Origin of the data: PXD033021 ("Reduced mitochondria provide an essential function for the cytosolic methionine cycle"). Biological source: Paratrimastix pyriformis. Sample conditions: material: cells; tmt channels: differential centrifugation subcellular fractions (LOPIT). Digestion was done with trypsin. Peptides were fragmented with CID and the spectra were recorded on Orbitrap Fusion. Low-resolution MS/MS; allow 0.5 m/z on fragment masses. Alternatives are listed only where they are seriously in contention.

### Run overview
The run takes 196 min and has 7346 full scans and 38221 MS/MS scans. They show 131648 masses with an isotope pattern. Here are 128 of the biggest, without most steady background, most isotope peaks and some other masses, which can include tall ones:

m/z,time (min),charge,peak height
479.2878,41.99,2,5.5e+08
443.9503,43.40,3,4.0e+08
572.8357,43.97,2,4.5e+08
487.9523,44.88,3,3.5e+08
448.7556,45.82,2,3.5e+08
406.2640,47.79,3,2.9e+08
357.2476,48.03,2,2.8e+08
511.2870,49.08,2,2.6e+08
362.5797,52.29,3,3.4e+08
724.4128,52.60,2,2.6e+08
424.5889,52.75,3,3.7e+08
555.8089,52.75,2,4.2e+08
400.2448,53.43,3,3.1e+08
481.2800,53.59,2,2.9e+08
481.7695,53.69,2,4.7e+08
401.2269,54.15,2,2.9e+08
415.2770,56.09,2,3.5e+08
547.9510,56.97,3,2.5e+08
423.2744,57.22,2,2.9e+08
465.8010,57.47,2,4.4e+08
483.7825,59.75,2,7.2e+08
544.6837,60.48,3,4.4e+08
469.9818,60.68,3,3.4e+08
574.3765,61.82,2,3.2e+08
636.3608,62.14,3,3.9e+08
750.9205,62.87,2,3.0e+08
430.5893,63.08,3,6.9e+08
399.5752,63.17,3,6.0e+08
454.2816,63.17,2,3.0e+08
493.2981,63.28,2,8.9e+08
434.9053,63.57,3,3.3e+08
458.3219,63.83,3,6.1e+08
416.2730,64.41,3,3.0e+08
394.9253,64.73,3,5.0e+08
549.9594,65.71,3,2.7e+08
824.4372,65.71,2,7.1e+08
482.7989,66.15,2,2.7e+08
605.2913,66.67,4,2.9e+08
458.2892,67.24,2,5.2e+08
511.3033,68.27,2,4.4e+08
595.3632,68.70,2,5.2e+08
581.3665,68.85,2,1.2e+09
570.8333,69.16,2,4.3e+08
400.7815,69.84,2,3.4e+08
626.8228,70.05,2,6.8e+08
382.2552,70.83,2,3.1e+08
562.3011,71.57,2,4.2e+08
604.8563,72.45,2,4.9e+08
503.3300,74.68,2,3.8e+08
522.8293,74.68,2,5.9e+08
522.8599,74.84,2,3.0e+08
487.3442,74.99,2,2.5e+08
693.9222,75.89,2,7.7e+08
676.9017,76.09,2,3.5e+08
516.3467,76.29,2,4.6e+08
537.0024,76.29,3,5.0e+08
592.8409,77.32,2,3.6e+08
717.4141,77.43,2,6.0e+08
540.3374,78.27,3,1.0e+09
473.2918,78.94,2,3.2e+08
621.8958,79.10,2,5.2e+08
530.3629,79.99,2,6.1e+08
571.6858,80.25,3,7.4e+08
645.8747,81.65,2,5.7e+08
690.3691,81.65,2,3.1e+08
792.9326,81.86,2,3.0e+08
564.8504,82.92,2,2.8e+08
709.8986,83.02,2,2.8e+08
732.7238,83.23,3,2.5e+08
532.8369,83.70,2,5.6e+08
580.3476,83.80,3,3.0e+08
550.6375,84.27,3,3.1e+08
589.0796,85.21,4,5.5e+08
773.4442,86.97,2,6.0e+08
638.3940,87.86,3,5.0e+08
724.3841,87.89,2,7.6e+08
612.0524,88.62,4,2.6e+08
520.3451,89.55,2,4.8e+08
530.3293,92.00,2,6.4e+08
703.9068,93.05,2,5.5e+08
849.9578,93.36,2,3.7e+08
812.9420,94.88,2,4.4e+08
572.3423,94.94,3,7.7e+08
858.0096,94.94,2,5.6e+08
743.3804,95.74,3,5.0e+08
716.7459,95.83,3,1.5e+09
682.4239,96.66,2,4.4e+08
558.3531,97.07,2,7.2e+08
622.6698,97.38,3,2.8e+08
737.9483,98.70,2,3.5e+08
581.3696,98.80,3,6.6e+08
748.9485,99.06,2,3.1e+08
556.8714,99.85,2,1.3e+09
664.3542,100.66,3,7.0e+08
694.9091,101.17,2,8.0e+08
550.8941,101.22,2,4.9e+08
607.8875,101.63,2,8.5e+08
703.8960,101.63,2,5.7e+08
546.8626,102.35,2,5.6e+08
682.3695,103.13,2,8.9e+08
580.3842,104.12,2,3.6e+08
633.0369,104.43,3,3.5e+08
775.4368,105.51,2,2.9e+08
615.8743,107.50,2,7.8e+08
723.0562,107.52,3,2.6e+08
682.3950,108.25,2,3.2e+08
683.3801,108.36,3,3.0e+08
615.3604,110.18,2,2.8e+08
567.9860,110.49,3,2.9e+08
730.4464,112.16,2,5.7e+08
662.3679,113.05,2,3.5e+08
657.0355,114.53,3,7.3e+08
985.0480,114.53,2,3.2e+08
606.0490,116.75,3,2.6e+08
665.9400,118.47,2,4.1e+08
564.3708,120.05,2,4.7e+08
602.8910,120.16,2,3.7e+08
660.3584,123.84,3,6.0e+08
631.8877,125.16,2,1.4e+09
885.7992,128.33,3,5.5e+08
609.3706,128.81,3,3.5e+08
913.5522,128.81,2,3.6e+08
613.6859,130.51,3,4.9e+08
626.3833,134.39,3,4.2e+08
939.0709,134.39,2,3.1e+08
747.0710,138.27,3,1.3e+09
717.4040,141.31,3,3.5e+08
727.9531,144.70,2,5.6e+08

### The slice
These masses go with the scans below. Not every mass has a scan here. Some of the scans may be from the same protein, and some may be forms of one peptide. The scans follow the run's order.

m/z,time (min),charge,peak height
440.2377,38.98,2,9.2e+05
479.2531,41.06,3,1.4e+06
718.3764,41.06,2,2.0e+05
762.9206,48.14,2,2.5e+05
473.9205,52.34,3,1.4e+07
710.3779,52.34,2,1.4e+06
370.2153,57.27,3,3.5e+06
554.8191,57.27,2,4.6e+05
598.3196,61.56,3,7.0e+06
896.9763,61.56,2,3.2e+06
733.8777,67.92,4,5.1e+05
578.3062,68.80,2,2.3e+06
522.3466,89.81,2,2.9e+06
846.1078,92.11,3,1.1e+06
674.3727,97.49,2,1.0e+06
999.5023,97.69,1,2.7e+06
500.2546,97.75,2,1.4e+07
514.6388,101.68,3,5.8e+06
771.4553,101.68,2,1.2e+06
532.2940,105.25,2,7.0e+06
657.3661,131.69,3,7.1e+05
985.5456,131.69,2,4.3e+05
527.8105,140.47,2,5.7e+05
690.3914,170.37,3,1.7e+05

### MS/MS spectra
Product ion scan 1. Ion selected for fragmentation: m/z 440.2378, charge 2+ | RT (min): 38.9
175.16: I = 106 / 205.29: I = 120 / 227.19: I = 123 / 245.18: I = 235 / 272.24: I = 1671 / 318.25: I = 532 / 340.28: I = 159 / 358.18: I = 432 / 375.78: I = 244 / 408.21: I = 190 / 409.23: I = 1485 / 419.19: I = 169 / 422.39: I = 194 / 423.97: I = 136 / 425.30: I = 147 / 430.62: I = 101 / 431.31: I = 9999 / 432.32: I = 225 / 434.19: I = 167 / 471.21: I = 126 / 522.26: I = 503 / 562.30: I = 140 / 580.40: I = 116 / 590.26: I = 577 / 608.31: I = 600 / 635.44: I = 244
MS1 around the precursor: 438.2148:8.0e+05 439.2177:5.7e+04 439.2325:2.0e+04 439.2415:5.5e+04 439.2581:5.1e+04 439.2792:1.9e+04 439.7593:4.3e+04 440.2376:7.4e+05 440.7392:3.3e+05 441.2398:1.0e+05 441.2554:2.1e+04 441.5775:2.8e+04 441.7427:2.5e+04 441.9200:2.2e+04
Ions assigned: [(431.31, "precursor-H2O²⁺"), (272.24, "y2"), (409.23, "y3"), (608.31, "b5"), (590.26, "b5-H2O"), (318.25, "y5²⁺"), (522.26, "y4"), (358.18, "b3"), (375.78, "y6²⁺"), (635.44, "y5"), (245.18, "b2"), (175.16, "y1")]
Assignment: EDLLHPR (confidence 99%)
From: 40S ribosomal protein S27 (PAPYR_833, A0ABQ8UUK6)

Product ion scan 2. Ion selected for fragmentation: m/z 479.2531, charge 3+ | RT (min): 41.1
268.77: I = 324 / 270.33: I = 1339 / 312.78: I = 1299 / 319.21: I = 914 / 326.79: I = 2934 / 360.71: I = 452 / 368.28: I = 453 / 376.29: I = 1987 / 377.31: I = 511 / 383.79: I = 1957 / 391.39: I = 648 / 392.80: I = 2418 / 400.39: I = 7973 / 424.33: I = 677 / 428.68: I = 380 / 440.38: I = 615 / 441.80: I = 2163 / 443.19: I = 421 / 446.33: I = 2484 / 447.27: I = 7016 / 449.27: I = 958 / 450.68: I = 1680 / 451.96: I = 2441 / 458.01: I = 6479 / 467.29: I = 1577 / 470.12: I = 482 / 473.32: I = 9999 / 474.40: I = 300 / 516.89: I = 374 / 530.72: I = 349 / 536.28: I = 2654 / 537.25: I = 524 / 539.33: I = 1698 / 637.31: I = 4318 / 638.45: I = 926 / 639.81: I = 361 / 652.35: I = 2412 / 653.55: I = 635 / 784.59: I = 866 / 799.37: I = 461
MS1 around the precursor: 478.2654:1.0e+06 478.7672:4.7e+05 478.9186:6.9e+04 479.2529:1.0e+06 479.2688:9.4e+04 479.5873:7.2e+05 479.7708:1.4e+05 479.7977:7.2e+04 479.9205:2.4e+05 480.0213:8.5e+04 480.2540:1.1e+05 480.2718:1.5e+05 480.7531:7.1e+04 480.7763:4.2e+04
Ions assigned: [(473.32, "precursor-H2O³⁺"), (400.39, "b5²⁺"), (637.31, "y3"), (326.79, "b4²⁺"), (536.28, "y2"), (392.80, "y4²⁺"), (652.35, "b4"), (441.80, "b6-H2O²⁺"), (376.29, "y1"), (383.79, "y4-H2O²⁺ or y7³⁺"), (539.33, "b3"), (450.68, "b6²⁺"), (270.33, "b3²⁺"), (449.27, "y5²⁺"), (638.45, "y3 M+1"), (319.21, "y3²⁺"), (424.33, "b2"), (391.39, "b5-H2O²⁺"), (653.55, "b4 M+1"), (440.38, "y5-H2O²⁺"), (537.25, "y2 M+1"), (377.31, "y1 M+1"), (799.37, "b5"), (530.72, "b7²⁺"), (268.77, "y2²⁺")]
Assignment: [TMT6plex]-GHDLM[Oxidation]TC[Carbamidomethyl]K[TMT6plex] (confidence 99%)
From: 25.3 kDa vesicle transport protein (PAPYR_937, A0ABQ8UT58)

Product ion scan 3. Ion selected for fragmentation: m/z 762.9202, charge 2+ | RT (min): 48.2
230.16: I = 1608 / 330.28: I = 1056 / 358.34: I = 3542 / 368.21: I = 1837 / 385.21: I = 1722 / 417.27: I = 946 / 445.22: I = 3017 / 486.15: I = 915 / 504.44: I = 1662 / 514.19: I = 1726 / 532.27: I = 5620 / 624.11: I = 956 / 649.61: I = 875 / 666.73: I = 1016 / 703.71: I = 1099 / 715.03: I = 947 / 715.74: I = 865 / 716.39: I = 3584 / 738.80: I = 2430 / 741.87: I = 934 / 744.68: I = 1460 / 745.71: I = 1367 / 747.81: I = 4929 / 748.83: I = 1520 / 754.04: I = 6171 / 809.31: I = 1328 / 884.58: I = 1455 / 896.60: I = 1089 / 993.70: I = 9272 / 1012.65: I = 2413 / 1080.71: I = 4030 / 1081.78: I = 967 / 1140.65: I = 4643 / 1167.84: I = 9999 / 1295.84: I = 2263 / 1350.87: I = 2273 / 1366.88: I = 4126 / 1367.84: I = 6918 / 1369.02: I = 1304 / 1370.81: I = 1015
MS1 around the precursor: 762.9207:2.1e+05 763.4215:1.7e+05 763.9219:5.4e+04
Ions assigned: [(1167.84, "y11"), (993.70, "y9"), (754.04, "precursor-H2O²⁺"), (532.27, "b3"), (1140.65, "b9"), (1080.71, "y10"), (716.39, "b5"), (358.34, "b1"), (445.22, "b2"), (1012.65, "b8"), (1350.87, "b11"), (385.21, "y3"), (504.44, "a3"), (884.58, "b7"), (896.60, "y8"), (330.28, "a1"), (1081.78, "y10 M+1"), (417.27, "a2")]
Assignment: [TMT6plex]-QSSPSPAQQPLR (confidence 99%)
From: Uncharacterized protein (PAPYR_1418, A0ABQ8UV21)

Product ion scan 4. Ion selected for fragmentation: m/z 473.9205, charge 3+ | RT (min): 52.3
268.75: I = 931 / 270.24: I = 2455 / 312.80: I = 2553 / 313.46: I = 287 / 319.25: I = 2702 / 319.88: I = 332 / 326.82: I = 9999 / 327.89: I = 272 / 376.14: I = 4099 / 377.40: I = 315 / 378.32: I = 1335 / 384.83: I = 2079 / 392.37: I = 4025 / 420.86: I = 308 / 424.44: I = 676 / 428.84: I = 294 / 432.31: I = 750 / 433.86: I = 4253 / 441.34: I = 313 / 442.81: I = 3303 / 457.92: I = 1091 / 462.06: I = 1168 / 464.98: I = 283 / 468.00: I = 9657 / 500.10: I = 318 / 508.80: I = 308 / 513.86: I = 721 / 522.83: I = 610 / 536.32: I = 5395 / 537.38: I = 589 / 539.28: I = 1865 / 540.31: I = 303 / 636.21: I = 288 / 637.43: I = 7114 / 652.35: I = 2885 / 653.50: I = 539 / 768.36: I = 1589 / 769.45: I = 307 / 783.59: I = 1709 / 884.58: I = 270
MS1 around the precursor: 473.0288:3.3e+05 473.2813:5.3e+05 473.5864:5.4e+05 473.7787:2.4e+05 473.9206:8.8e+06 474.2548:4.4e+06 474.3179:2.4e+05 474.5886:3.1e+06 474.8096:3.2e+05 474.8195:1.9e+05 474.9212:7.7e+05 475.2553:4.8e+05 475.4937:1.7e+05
Against scan 2, the neutral mass is about 16.00 Da lighter. Recurring here: that scan's b3²⁺, b4, b4²⁺, y1, y2, y2²⁺, y3 and y3²⁺. Moved by the same mass, divided by the ion's charge: that scan's b5 to 783.59, b5²⁺ to 392.37, b6²⁺ to 442.81, b7²⁺ to 522.83, y4²⁺ to 384.83.
Ions assigned: [(326.82, "b4²⁺"), (468.00, "precursor-H2O³⁺"), (637.43, "y3"), (536.32, "y2"), (433.86, "b6-H2O²⁺"), (376.14, "y1"), (392.37, "b5²⁺"), (442.81, "b6²⁺"), (652.35, "b4"), (319.25, "y3²⁺"), (270.24, "b3²⁺"), (384.83, "y4²⁺"), (539.28, "b3"), (783.59, "b5"), (768.36, "y4"), (268.75, "y2²⁺"), (432.31, "y5-H2O²⁺"), (513.86, "b7-H2O²⁺"), (424.44, "b2"), (522.83, "b7²⁺"), (537.38, "y2 M+1"), (653.50, "b4 M+1"), (441.34, "y5²⁺"), (769.45, "y4 M+1"), (540.31, "b3 M+1"), (884.58, "b6")]
Assignment: [TMT6plex]-GHDLMTC[Carbamidomethyl]K[TMT6plex] (confidence 99%)
From: 25.3 kDa vesicle transport protein (PAPYR_937, A0ABQ8UT58)

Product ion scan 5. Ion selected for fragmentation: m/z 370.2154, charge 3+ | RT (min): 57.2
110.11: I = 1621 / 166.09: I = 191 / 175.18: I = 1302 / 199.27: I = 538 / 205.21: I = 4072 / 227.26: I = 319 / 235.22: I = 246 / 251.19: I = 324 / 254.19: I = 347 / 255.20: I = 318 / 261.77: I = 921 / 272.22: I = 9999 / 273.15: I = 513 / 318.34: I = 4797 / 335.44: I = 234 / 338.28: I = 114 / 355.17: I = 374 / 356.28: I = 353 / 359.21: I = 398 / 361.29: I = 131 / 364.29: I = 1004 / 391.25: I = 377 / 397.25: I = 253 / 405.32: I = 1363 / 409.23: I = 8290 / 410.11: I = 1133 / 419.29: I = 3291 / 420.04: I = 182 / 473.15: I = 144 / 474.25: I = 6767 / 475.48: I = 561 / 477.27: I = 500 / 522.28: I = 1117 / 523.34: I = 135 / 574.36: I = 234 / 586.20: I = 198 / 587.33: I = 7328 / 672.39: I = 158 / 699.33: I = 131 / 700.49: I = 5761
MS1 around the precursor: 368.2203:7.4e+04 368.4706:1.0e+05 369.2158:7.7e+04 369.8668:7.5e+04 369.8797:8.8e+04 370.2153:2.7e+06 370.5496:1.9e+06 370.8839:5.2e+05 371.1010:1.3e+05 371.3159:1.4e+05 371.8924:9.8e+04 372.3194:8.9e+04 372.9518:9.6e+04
Compared with scan 1, the neutral mass is about 229.16 Da heavier. Shared peaks include scan 1's y1, y2, y3, y4 and y5²⁺. Shifted by that mass: scan 1's b2 to 474.25, b3 to 587.33.
Ions assigned: [(272.22, "y2"), (409.23, "y3"), (587.33, "b3"), (474.25, "b2"), (700.49, "b4"), (318.34, "y5²⁺"), (205.21, "y3²⁺"), (419.29, "b5²⁺"), (110.11, "immonium H"), (175.18, "y1"), (410.11, "y3 M+1"), (522.28, "y4"), (364.29, "precursor-H2O³⁺"), (261.77, "y4²⁺"), (359.21, "b1"), (391.25, "y3-H2O"), (254.19, "y2-H2O"), (523.34, "y4 M+1")]
Assignment: [TMT6plex]-EDLLHPR (confidence 99%)
From: 40S ribosomal protein S27 (PAPYR_833, A0ABQ8UUK6)

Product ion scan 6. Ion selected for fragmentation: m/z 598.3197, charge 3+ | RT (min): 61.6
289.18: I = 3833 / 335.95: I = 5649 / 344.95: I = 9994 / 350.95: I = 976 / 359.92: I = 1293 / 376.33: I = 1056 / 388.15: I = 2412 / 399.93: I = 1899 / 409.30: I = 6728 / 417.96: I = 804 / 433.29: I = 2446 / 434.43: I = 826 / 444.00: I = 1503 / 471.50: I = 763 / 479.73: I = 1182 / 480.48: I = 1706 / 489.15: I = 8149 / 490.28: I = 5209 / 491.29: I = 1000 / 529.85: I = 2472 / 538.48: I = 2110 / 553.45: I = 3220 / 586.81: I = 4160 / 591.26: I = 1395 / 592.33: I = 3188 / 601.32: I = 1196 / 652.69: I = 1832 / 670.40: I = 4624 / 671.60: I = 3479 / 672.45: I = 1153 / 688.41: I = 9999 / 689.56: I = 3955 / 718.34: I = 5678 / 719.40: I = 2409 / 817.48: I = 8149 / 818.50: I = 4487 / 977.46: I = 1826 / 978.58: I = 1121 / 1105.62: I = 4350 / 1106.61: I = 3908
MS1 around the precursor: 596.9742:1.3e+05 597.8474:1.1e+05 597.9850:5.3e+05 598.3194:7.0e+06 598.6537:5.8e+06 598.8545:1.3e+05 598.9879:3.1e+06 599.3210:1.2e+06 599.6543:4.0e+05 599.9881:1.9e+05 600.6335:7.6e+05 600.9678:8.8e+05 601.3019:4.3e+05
Ions assigned: [(688.41, "y5"), (344.95, "y5²⁺"), (489.15, "b6²⁺ or y7²⁺"), (817.48, "b5"), (718.34, "b4"), (490.28, "y3 or a2"), (818.50, "b5 M+1"), (1105.62, "b7"), (689.56, "y5 M+1"), (553.45, "b7²⁺"), (592.33, "precursor-H2O³⁺"), (433.29, "y2"), (719.40, "b4 M+1"), (538.48, "y8²⁺"), (399.93, "y6-H2O²⁺"), (652.69, "b9²⁺"), (977.46, "b6"), (480.48, "b6-H2O²⁺ or y7-NH3²⁺"), (591.26, "y4 or a3"), (359.92, "b4²⁺"), (601.32, "b3-H2O"), (479.73, "y7-H2O²⁺"), (978.58, "b6 M+1"), (376.33, "y1"), (434.43, "y2 M+1")]
Assignment: [TMT6plex]-C[Carbamidomethyl]QTVVC[Carbamidomethyl]QPTGGK[TMT6plex] (confidence 99%)
From: 40S ribosomal protein S27 (PAPYR_833, A0ABQ8UUK6)

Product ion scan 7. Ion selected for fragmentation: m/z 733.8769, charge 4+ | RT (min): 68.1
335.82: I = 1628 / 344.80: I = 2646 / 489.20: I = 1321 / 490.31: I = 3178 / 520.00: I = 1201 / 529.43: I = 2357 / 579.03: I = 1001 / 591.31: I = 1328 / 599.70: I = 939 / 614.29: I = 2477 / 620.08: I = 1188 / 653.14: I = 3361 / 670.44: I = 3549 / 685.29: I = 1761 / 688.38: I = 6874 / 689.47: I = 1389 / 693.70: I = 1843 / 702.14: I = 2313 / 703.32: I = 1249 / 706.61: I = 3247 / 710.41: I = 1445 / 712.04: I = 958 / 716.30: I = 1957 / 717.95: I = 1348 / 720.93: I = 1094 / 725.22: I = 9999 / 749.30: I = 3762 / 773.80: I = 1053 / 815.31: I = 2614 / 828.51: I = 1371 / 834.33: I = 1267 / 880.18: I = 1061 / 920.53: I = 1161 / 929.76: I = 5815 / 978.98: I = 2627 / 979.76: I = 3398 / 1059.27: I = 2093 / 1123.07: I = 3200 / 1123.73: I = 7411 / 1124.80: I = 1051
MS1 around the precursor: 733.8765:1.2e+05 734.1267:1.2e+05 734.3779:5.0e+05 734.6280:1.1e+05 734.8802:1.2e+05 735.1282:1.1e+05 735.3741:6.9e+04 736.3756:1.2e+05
Against scan 6, the neutral mass is about 1139.54 Da heavier. Recurring here: that scan's y5 and y5²⁺. Moved by the same mass, divided by the ion's charge: that scan's b4²⁺ to 929.76 (b15²⁺ here), b7²⁺ to 1123.07 (b18²⁺ here).
Ions assigned: [(688.38, "y5"), (929.76, "b15²⁺"), (1123.07, "b18²⁺"), (490.31, "y3"), (344.80, "y5²⁺"), (978.98, "b16²⁺"), (1059.27, "b17²⁺"), (685.29, "b11²⁺"), (689.47, "y5 M+1"), (591.31, "y4"), (520.00, "b8²⁺"), (920.53, "b15-H2O²⁺"), (880.18, "b14²⁺")]
Assignment: [TMT6plex]-SHATTVVLC[Carbamidomethyl]GNC[Carbamidomethyl]QTVVC[Carbamidomethyl]QPTGGK[TMT6plex] (confidence 99%)
From: 40S ribosomal protein S27 (PAPYR_833, A0ABQ8UUK6)

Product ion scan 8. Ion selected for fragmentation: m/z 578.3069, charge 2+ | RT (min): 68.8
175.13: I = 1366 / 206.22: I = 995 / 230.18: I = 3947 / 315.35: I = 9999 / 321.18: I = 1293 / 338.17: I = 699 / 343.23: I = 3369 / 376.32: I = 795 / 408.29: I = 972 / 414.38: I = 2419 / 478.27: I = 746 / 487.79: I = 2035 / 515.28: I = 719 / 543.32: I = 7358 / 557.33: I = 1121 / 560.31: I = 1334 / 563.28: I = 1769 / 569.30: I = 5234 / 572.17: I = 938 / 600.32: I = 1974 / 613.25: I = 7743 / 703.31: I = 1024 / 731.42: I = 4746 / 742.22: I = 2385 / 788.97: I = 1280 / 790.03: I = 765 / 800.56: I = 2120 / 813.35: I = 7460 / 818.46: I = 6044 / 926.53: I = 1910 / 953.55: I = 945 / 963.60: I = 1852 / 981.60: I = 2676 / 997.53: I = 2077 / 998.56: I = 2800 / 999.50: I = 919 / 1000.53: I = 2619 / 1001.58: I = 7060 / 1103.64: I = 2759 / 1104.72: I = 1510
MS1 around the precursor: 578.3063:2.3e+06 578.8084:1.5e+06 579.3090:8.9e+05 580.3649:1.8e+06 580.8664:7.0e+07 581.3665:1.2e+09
Ions assigned: [(315.35, "a1"), (613.25, "y5"), (813.35, "y7"), (543.32, "b3"), (818.46, "b6"), (569.30, "precursor-H2O²⁺"), (731.42, "b5"), (343.23, "b1"), (981.60, "b7"), (414.38, "b2"), (742.22, "y6"), (600.32, "b4"), (175.13, "y1"), (321.18, "y2-NH3"), (515.28, "a3"), (338.17, "y2")]
Assignment: [TMT6plex]-LAEGMSYR (confidence 99%)
From: 40S ribosomal protein S27 (PAPYR_833, A0ABQ8UUK6)

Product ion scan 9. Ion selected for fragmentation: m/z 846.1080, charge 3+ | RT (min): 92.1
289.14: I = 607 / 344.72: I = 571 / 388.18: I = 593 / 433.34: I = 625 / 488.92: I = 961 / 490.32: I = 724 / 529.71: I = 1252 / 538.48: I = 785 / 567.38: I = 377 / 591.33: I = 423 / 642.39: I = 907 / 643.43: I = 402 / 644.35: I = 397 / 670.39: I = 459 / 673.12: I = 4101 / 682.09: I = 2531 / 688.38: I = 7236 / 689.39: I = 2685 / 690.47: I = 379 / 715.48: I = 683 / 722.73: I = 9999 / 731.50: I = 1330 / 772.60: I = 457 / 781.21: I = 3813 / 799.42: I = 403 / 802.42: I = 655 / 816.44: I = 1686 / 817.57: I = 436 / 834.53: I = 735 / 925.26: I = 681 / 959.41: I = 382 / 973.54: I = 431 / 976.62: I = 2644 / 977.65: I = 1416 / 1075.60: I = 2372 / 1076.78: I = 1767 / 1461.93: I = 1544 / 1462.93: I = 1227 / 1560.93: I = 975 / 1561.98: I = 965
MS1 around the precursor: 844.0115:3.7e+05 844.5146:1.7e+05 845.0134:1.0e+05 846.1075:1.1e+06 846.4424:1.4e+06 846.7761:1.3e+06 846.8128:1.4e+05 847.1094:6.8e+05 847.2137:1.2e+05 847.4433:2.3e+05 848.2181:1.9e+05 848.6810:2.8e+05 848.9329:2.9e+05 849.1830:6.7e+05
Relative to scan 7, this peptide measures about 396.18 Da lighter. Shared peaks include scan 7's y3, y4, y5 and y5²⁺. Shifted by that mass, divided by the ion's charge: scan 7's b14²⁺ to 682.09 (b10²⁺ here), b15²⁺ to 731.50 (b11²⁺ here), b16²⁺ to 781.21 (b12²⁺ here), b18²⁺ to 925.26 (b14²⁺ here).
Ions assigned: [(722.73, "b11-H2O²⁺"), (688.38, "y5"), (673.12, "b10-H2O²⁺"), (781.21, "b12²⁺"), (689.39, "y5 M+1"), (976.62, "y7"), (682.09, "b10²⁺"), (1075.60, "y8"), (1076.78, "y8 M+1"), (816.44, "y6"), (1461.93, "b11"), (977.65, "y7 M+1"), (731.50, "b11²⁺"), (1462.93, "b11 M+1"), (1560.93, "b12"), (1561.98, "b12 M+1"), (488.92, "y7²⁺"), (642.39, "b4"), (538.48, "y8²⁺"), (490.32, "y3"), (925.26, "b14²⁺"), (802.42, "b5"), (433.34, "y2"), (344.72, "y5²⁺"), (670.39, "y5-H2O"), (817.57, "y6 M+1"), (591.33, "y4"), (799.42, "y6-NH3"), (643.43, "b4 M+1"), (959.41, "y7-NH3"), (567.38, "b8²⁺")]
Assignment: [TMT6plex]-TVVLC[Carbamidomethyl]GNC[Carbamidomethyl]QTVVC[Carbamidomethyl]QPTGGK[TMT6plex] (confidence 99%)
From: 40S ribosomal protein S27 (PAPYR_833, A0ABQ8UUK6)

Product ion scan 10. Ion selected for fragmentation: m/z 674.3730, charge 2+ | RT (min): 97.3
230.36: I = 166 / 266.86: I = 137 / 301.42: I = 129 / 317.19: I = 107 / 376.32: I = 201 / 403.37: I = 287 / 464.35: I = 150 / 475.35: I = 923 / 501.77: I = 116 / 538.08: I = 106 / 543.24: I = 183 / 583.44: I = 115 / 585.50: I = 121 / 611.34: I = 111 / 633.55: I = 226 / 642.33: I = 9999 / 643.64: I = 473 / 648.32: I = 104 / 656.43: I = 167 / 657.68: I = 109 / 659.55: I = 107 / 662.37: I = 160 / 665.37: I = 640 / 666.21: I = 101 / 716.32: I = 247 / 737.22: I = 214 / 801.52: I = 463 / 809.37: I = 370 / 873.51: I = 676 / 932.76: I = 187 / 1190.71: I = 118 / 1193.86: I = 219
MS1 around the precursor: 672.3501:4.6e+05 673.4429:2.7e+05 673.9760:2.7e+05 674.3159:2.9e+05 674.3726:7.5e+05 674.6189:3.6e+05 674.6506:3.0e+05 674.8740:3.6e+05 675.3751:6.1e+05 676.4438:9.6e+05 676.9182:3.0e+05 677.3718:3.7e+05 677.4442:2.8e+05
Ions assigned: [(475.35, "y2"), (873.51, "b5"), (665.37, "precursor-H2O²⁺"), (376.32, "y1"), (464.35, "b2"), (611.34, "b3"), (317.19, "b1")]
Assignment: [TMT6plex]-SFFM[Oxidation]DVK[TMT6plex] (confidence 75%); else anything else (confidence 25%)
From: 40S ribosomal protein S27 (PAPYR_833, A0ABQ8UUK6), if the peptide is right

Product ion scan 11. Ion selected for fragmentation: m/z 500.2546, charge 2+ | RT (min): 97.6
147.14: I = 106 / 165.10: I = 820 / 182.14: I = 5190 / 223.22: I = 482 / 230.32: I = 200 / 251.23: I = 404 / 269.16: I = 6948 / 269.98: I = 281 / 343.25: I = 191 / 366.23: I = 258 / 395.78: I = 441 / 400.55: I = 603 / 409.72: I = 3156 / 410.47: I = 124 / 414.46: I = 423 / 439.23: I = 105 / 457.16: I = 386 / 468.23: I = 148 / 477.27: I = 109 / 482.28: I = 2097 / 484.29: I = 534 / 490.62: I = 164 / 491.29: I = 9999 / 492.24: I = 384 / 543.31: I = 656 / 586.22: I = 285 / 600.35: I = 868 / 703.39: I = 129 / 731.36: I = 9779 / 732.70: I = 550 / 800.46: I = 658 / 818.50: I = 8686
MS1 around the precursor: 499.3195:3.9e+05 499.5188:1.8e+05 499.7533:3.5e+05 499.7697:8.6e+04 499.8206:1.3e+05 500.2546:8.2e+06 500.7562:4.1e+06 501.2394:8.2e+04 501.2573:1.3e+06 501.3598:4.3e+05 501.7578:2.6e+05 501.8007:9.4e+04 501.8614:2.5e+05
Relative to scan 8, this peptide measures about 156.10 Da lighter. Shared peaks include scan 8's b1, b2, b3, b4, b5 and b6. Shifted by that mass: scan 8's y2 to 182.14 (y1 here), y5 to 457.16 (y4 here), y6 to 586.22 (y5 here).
Ions assigned: [(491.29, "precursor-H2O²⁺"), (731.36, "b5"), (818.50, "b6"), (269.16, "y2"), (182.14, "y1"), (600.35, "b4"), (165.10, "y1-NH3"), (800.46, "b6-H2O"), (543.31, "b3"), (414.46, "b2"), (251.23, "y2-H2O"), (457.16, "y4"), (586.22, "y5"), (343.25, "b1")]
Assignment: [TMT6plex]-LAEGMSY (confidence 99%)
From: 40S ribosomal protein S27 (PAPYR_833, A0ABQ8UUK6)

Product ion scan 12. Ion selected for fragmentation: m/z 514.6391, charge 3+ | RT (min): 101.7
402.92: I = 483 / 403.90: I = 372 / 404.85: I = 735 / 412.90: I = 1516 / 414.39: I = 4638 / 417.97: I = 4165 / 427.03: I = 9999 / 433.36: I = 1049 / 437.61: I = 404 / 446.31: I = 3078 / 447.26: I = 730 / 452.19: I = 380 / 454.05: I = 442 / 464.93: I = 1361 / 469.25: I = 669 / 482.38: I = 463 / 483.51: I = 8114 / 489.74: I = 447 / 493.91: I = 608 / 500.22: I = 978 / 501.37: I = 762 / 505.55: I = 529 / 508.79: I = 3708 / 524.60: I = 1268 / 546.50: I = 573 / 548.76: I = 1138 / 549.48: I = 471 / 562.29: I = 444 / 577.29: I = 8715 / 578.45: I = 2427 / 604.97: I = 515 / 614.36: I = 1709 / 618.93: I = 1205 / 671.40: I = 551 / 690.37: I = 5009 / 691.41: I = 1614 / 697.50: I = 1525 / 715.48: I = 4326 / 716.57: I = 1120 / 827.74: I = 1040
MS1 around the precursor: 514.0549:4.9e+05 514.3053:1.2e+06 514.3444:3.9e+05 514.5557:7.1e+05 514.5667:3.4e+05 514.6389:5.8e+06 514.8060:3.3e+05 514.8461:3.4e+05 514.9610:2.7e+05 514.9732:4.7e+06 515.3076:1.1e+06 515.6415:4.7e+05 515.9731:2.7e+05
Ions assigned: [(427.03, "b6²⁺"), (577.29, "y5"), (483.51, "b7²⁺"), (690.37, "y6"), (414.39, "y7²⁺"), (715.48, "b5"), (417.97, "b6-H2O²⁺"), (508.79, "precursor-H2O³⁺"), (446.31, "y4"), (578.45, "y5 M+1"), (614.36, "b4"), (691.41, "y6 M+1"), (697.50, "b5-H2O"), (464.93, "y8²⁺"), (618.93, "b10-H2O²⁺"), (548.76, "b8²⁺"), (716.57, "b5 M+1"), (447.26, "y4 M+1")]
Assignment: [TMT6plex]-GLTLTHLMGTIR (confidence 99%)
From: phenylalanine--tRNA ligase (PAPYR_1320, A0ABQ8UX44)

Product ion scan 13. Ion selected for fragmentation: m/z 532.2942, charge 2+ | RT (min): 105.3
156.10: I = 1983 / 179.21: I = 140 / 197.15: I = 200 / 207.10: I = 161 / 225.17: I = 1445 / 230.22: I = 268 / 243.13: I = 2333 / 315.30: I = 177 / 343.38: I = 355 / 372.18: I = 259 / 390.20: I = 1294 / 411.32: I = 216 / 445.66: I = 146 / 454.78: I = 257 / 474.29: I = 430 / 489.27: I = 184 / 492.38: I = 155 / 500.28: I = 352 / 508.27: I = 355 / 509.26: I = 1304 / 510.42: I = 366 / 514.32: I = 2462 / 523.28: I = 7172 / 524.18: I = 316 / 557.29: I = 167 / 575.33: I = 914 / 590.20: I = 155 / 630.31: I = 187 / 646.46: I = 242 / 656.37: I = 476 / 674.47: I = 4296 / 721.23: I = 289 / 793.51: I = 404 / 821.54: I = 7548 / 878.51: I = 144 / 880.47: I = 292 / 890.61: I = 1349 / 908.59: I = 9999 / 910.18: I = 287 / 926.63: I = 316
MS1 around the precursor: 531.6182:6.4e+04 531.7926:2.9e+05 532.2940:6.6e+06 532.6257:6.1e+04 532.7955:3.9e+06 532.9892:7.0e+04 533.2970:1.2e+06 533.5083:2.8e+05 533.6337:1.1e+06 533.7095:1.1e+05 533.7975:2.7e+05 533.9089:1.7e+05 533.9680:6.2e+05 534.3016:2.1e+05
Ions assigned: [(908.59, "b6"), (821.54, "b5"), (523.28, "precursor-H2O²⁺"), (674.47, "b4"), (243.13, "y2"), (156.10, "y1"), (225.17, "y2-H2O"), (890.61, "b6-H2O"), (390.20, "y3"), (575.33, "b3"), (656.37, "b4-H2O"), (474.29, "b2"), (793.51, "a5"), (343.38, "b1"), (880.47, "a6"), (721.23, "y6"), (372.18, "y3-H2O"), (646.46, "a4"), (315.30, "a1")]
Assignment: [TMT6plex]-IMTVFSH (confidence 99%)
From: 40S ribosomal protein S27 (PAPYR_833, A0ABQ8UUK6)

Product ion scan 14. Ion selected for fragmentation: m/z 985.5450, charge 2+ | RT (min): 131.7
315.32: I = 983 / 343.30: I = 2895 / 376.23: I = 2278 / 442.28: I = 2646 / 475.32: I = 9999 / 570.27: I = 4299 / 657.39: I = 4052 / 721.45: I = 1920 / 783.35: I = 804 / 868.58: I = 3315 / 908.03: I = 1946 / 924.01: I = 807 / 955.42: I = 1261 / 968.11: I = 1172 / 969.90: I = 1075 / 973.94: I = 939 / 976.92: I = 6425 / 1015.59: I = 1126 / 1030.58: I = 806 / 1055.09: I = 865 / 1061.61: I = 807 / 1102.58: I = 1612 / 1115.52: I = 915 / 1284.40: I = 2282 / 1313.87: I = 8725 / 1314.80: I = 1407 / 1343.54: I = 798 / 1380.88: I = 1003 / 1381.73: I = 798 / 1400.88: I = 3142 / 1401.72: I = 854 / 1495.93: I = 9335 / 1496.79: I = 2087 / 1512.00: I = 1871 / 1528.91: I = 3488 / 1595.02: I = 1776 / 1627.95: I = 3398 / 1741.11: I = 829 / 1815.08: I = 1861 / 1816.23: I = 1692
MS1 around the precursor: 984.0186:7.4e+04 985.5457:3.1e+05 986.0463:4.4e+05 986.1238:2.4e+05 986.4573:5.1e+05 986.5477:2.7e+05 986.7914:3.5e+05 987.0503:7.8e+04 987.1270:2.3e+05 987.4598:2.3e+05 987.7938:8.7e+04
Ions assigned: [(475.32, "y2"), (1495.93, "b11"), (1313.87, "y9"), (976.92, "precursor-H2O²⁺"), (570.27, "b3"), (657.39, "b4"), (1528.91, "y11"), (1627.95, "y12"), (868.58, "y5 or b6"), (1400.88, "y10"), (343.30, "b1"), (442.28, "b2"), (376.23, "y1"), (1496.79, "b11 M+1"), (721.45, "y4"), (1595.02, "b12"), (1102.58, "y7 or b8"), (1314.80, "y9 M+1"), (955.42, "b7"), (1015.59, "y6"), (1380.88, "b10"), (315.32, "a1"), (1401.72, "y10 M+1"), (1381.73, "b10 M+1")]
Assignment: [TMT6plex]-LVQSPNSFFMDVK[TMT6plex] (confidence 99%)
From: 40S ribosomal protein S27 (PAPYR_833, A0ABQ8UUK6)

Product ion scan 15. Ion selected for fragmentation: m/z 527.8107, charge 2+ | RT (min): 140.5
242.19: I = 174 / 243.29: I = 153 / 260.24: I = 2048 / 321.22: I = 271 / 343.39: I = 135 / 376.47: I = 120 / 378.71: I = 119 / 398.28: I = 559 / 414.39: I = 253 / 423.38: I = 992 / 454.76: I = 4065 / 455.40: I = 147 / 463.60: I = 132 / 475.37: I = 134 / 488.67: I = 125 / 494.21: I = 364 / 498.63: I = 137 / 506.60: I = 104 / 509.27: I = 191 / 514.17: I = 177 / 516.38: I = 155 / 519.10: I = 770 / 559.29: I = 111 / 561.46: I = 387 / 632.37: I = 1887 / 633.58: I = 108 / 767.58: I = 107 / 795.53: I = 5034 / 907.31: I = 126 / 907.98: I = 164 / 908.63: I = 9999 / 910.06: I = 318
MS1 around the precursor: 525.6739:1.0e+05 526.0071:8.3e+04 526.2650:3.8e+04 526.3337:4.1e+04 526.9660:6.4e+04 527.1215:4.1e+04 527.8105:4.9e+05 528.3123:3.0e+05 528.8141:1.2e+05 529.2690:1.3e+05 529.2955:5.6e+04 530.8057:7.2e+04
Ions assigned: [(908.63, "b6"), (795.53, "b5"), (260.24, "y2"), (632.37, "b4"), (423.38, "y3"), (519.10, "precursor-H2O²⁺"), (561.46, "b3"), (494.21, "y4"), (414.39, "b2")]
Assignment: [TMT6plex]-LAFAYLQ (confidence 99%)
From: 25.3 kDa vesicle transport protein (PAPYR_937, A0ABQ8UT58)

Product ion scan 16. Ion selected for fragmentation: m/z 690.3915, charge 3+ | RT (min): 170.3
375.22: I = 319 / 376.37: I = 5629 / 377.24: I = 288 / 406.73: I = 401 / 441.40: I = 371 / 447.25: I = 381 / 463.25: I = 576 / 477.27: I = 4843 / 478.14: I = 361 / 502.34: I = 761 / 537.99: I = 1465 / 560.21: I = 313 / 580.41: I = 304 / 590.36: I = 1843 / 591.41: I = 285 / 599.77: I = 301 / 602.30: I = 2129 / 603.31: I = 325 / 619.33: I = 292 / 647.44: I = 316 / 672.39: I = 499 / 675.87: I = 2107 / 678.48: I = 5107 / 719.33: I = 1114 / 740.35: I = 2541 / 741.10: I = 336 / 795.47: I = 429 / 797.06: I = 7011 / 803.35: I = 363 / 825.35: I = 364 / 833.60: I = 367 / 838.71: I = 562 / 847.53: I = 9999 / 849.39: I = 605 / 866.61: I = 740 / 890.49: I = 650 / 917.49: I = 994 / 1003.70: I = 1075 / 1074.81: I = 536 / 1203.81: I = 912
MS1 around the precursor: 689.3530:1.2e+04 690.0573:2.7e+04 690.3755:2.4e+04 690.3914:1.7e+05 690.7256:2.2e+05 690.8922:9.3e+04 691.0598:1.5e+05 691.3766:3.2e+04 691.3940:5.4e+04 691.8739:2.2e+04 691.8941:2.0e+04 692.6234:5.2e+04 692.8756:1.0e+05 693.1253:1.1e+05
Ions assigned: [(847.53, "b13²⁺"), (797.06, "b12²⁺"), (376.37, "y1"), (477.27, "y2"), (740.35, "b11²⁺"), (602.30, "b9²⁺ or a4"), (675.87, "b10²⁺"), (590.36, "y3 or y8²⁺"), (537.99, "b8²⁺"), (719.33, "y4"), (1003.70, "b7"), (1203.81, "b9"), (502.34, "b7²⁺"), (866.61, "y5"), (890.49, "b6"), (838.71, "b13-H2O²⁺"), (1074.81, "b8"), (478.14, "y2 M+1"), (377.24, "y1 M+1")]
Assignment: [TMT6plex]-ADVDFLIAEFEITK[TMT6plex] (confidence 99%)
From: Nascent polypeptide-associated complex subunit alpha-like UBA domain-containing protein (PAPYR_12825, A0ABQ8U4Z5)

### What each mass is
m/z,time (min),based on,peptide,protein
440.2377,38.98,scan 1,EDLLHPR,40S ribosomal protein S27 (A0ABQ8UUK6)
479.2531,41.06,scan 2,[TMT6plex]-GHDLM[Oxidation]TC[Carbamidomethyl]K[TMT6plex],25.3 kDa vesicle transport protein (A0ABQ8UT58)
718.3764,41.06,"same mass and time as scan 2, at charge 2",[TMT6plex]-GHDLM[Oxidation]TC[Carbamidomethyl]K[TMT6plex],25.3 kDa vesicle transport protein (A0ABQ8UT58)
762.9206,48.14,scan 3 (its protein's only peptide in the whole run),[TMT6plex]-QSSPSPAQQPLR,Uncharacterized protein (A0ABQ8UV21) (rests on one peptide)
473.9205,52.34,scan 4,[TMT6plex]-GHDLMTC[Carbamidomethyl]K[TMT6plex],25.3 kDa vesicle transport protein (A0ABQ8UT58)
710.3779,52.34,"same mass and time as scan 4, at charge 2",[TMT6plex]-GHDLMTC[Carbamidomethyl]K[TMT6plex],25.3 kDa vesicle transport protein (A0ABQ8UT58)
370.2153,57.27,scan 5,[TMT6plex]-EDLLHPR,40S ribosomal protein S27 (A0ABQ8UUK6)
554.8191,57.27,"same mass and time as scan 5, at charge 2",[TMT6plex]-EDLLHPR,40S ribosomal protein S27 (A0ABQ8UUK6)
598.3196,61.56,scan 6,[TMT6plex]-C[Carbamidomethyl]QTVVC[Carbamidomethyl]QPTGGK[TMT6plex],40S ribosomal protein S27 (A0ABQ8UUK6)
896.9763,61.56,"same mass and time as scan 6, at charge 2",[TMT6plex]-C[Carbamidomethyl]QTVVC[Carbamidomethyl]QPTGGK[TMT6plex],40S ribosomal protein S27 (A0ABQ8UUK6)
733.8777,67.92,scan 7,[TMT6plex]-SHATTVVLC[Carbamidomethyl]GNC[Carbamidomethyl]QTVVC[Carbamidomethyl]QPTGGK[TMT6plex],40S ribosomal protein S27 (A0ABQ8UUK6)
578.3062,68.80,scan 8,[TMT6plex]-LAEGMSYR,40S ribosomal protein S27 (A0ABQ8UUK6)
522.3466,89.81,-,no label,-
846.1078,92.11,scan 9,[TMT6plex]-TVVLC[Carbamidomethyl]GNC[Carbamidomethyl]QTVVC[Carbamidomethyl]QPTGGK[TMT6plex],40S ribosomal protein S27 (A0ABQ8UUK6)
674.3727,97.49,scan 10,[TMT6plex]-SFFM[Oxidation]DVK[TMT6plex] (uncertain),"40S ribosomal protein S27 (A0ABQ8UUK6), if the peptide is right"
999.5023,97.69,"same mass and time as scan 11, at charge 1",[TMT6plex]-LAEGMSY,40S ribosomal protein S27 (A0ABQ8UUK6)
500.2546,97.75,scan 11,[TMT6plex]-LAEGMSY,40S ribosomal protein S27 (A0ABQ8UUK6)
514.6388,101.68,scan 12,[TMT6plex]-GLTLTHLMGTIR,phenylalanine--tRNA ligase (A0ABQ8UX44)
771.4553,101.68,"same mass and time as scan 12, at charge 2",[TMT6plex]-GLTLTHLMGTIR,phenylalanine--tRNA ligase (A0ABQ8UX44)
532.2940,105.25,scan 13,[TMT6plex]-IMTVFSH,40S ribosomal protein S27 (A0ABQ8UUK6)
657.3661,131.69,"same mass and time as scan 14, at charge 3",[TMT6plex]-LVQSPNSFFMDVK[TMT6plex],40S ribosomal protein S27 (A0ABQ8UUK6)
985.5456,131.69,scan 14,[TMT6plex]-LVQSPNSFFMDVK[TMT6plex],40S ribosomal protein S27 (A0ABQ8UUK6)
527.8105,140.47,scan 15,[TMT6plex]-LAFAYLQ,25.3 kDa vesicle transport protein (A0ABQ8UT58)
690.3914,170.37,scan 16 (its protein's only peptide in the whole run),[TMT6plex]-ADVDFLIAEFEITK[TMT6plex],Nascent polypeptide-associated complex subunit alpha-like UBA domain-containing protein (A0ABQ8U4Z5) (rests on one peptide)

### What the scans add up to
- Scans 1, 5, 6, 7, 8, 9, 11, 13 and 14: 8 peptides of 40S ribosomal protein S27 (PAPYR_833, A0ABQ8UUK6). These scans cover residues 9-15, 28-40, 47-74 and 77-84 of its 87 residues. Scan 10 may belong here too.
- Scans 2, 4 and 15: 2 peptides of 25.3 kDa vesicle transport protein (PAPYR_937, A0ABQ8UT58). These scans cover residues 26-33 and 82-88 of its 215 residues.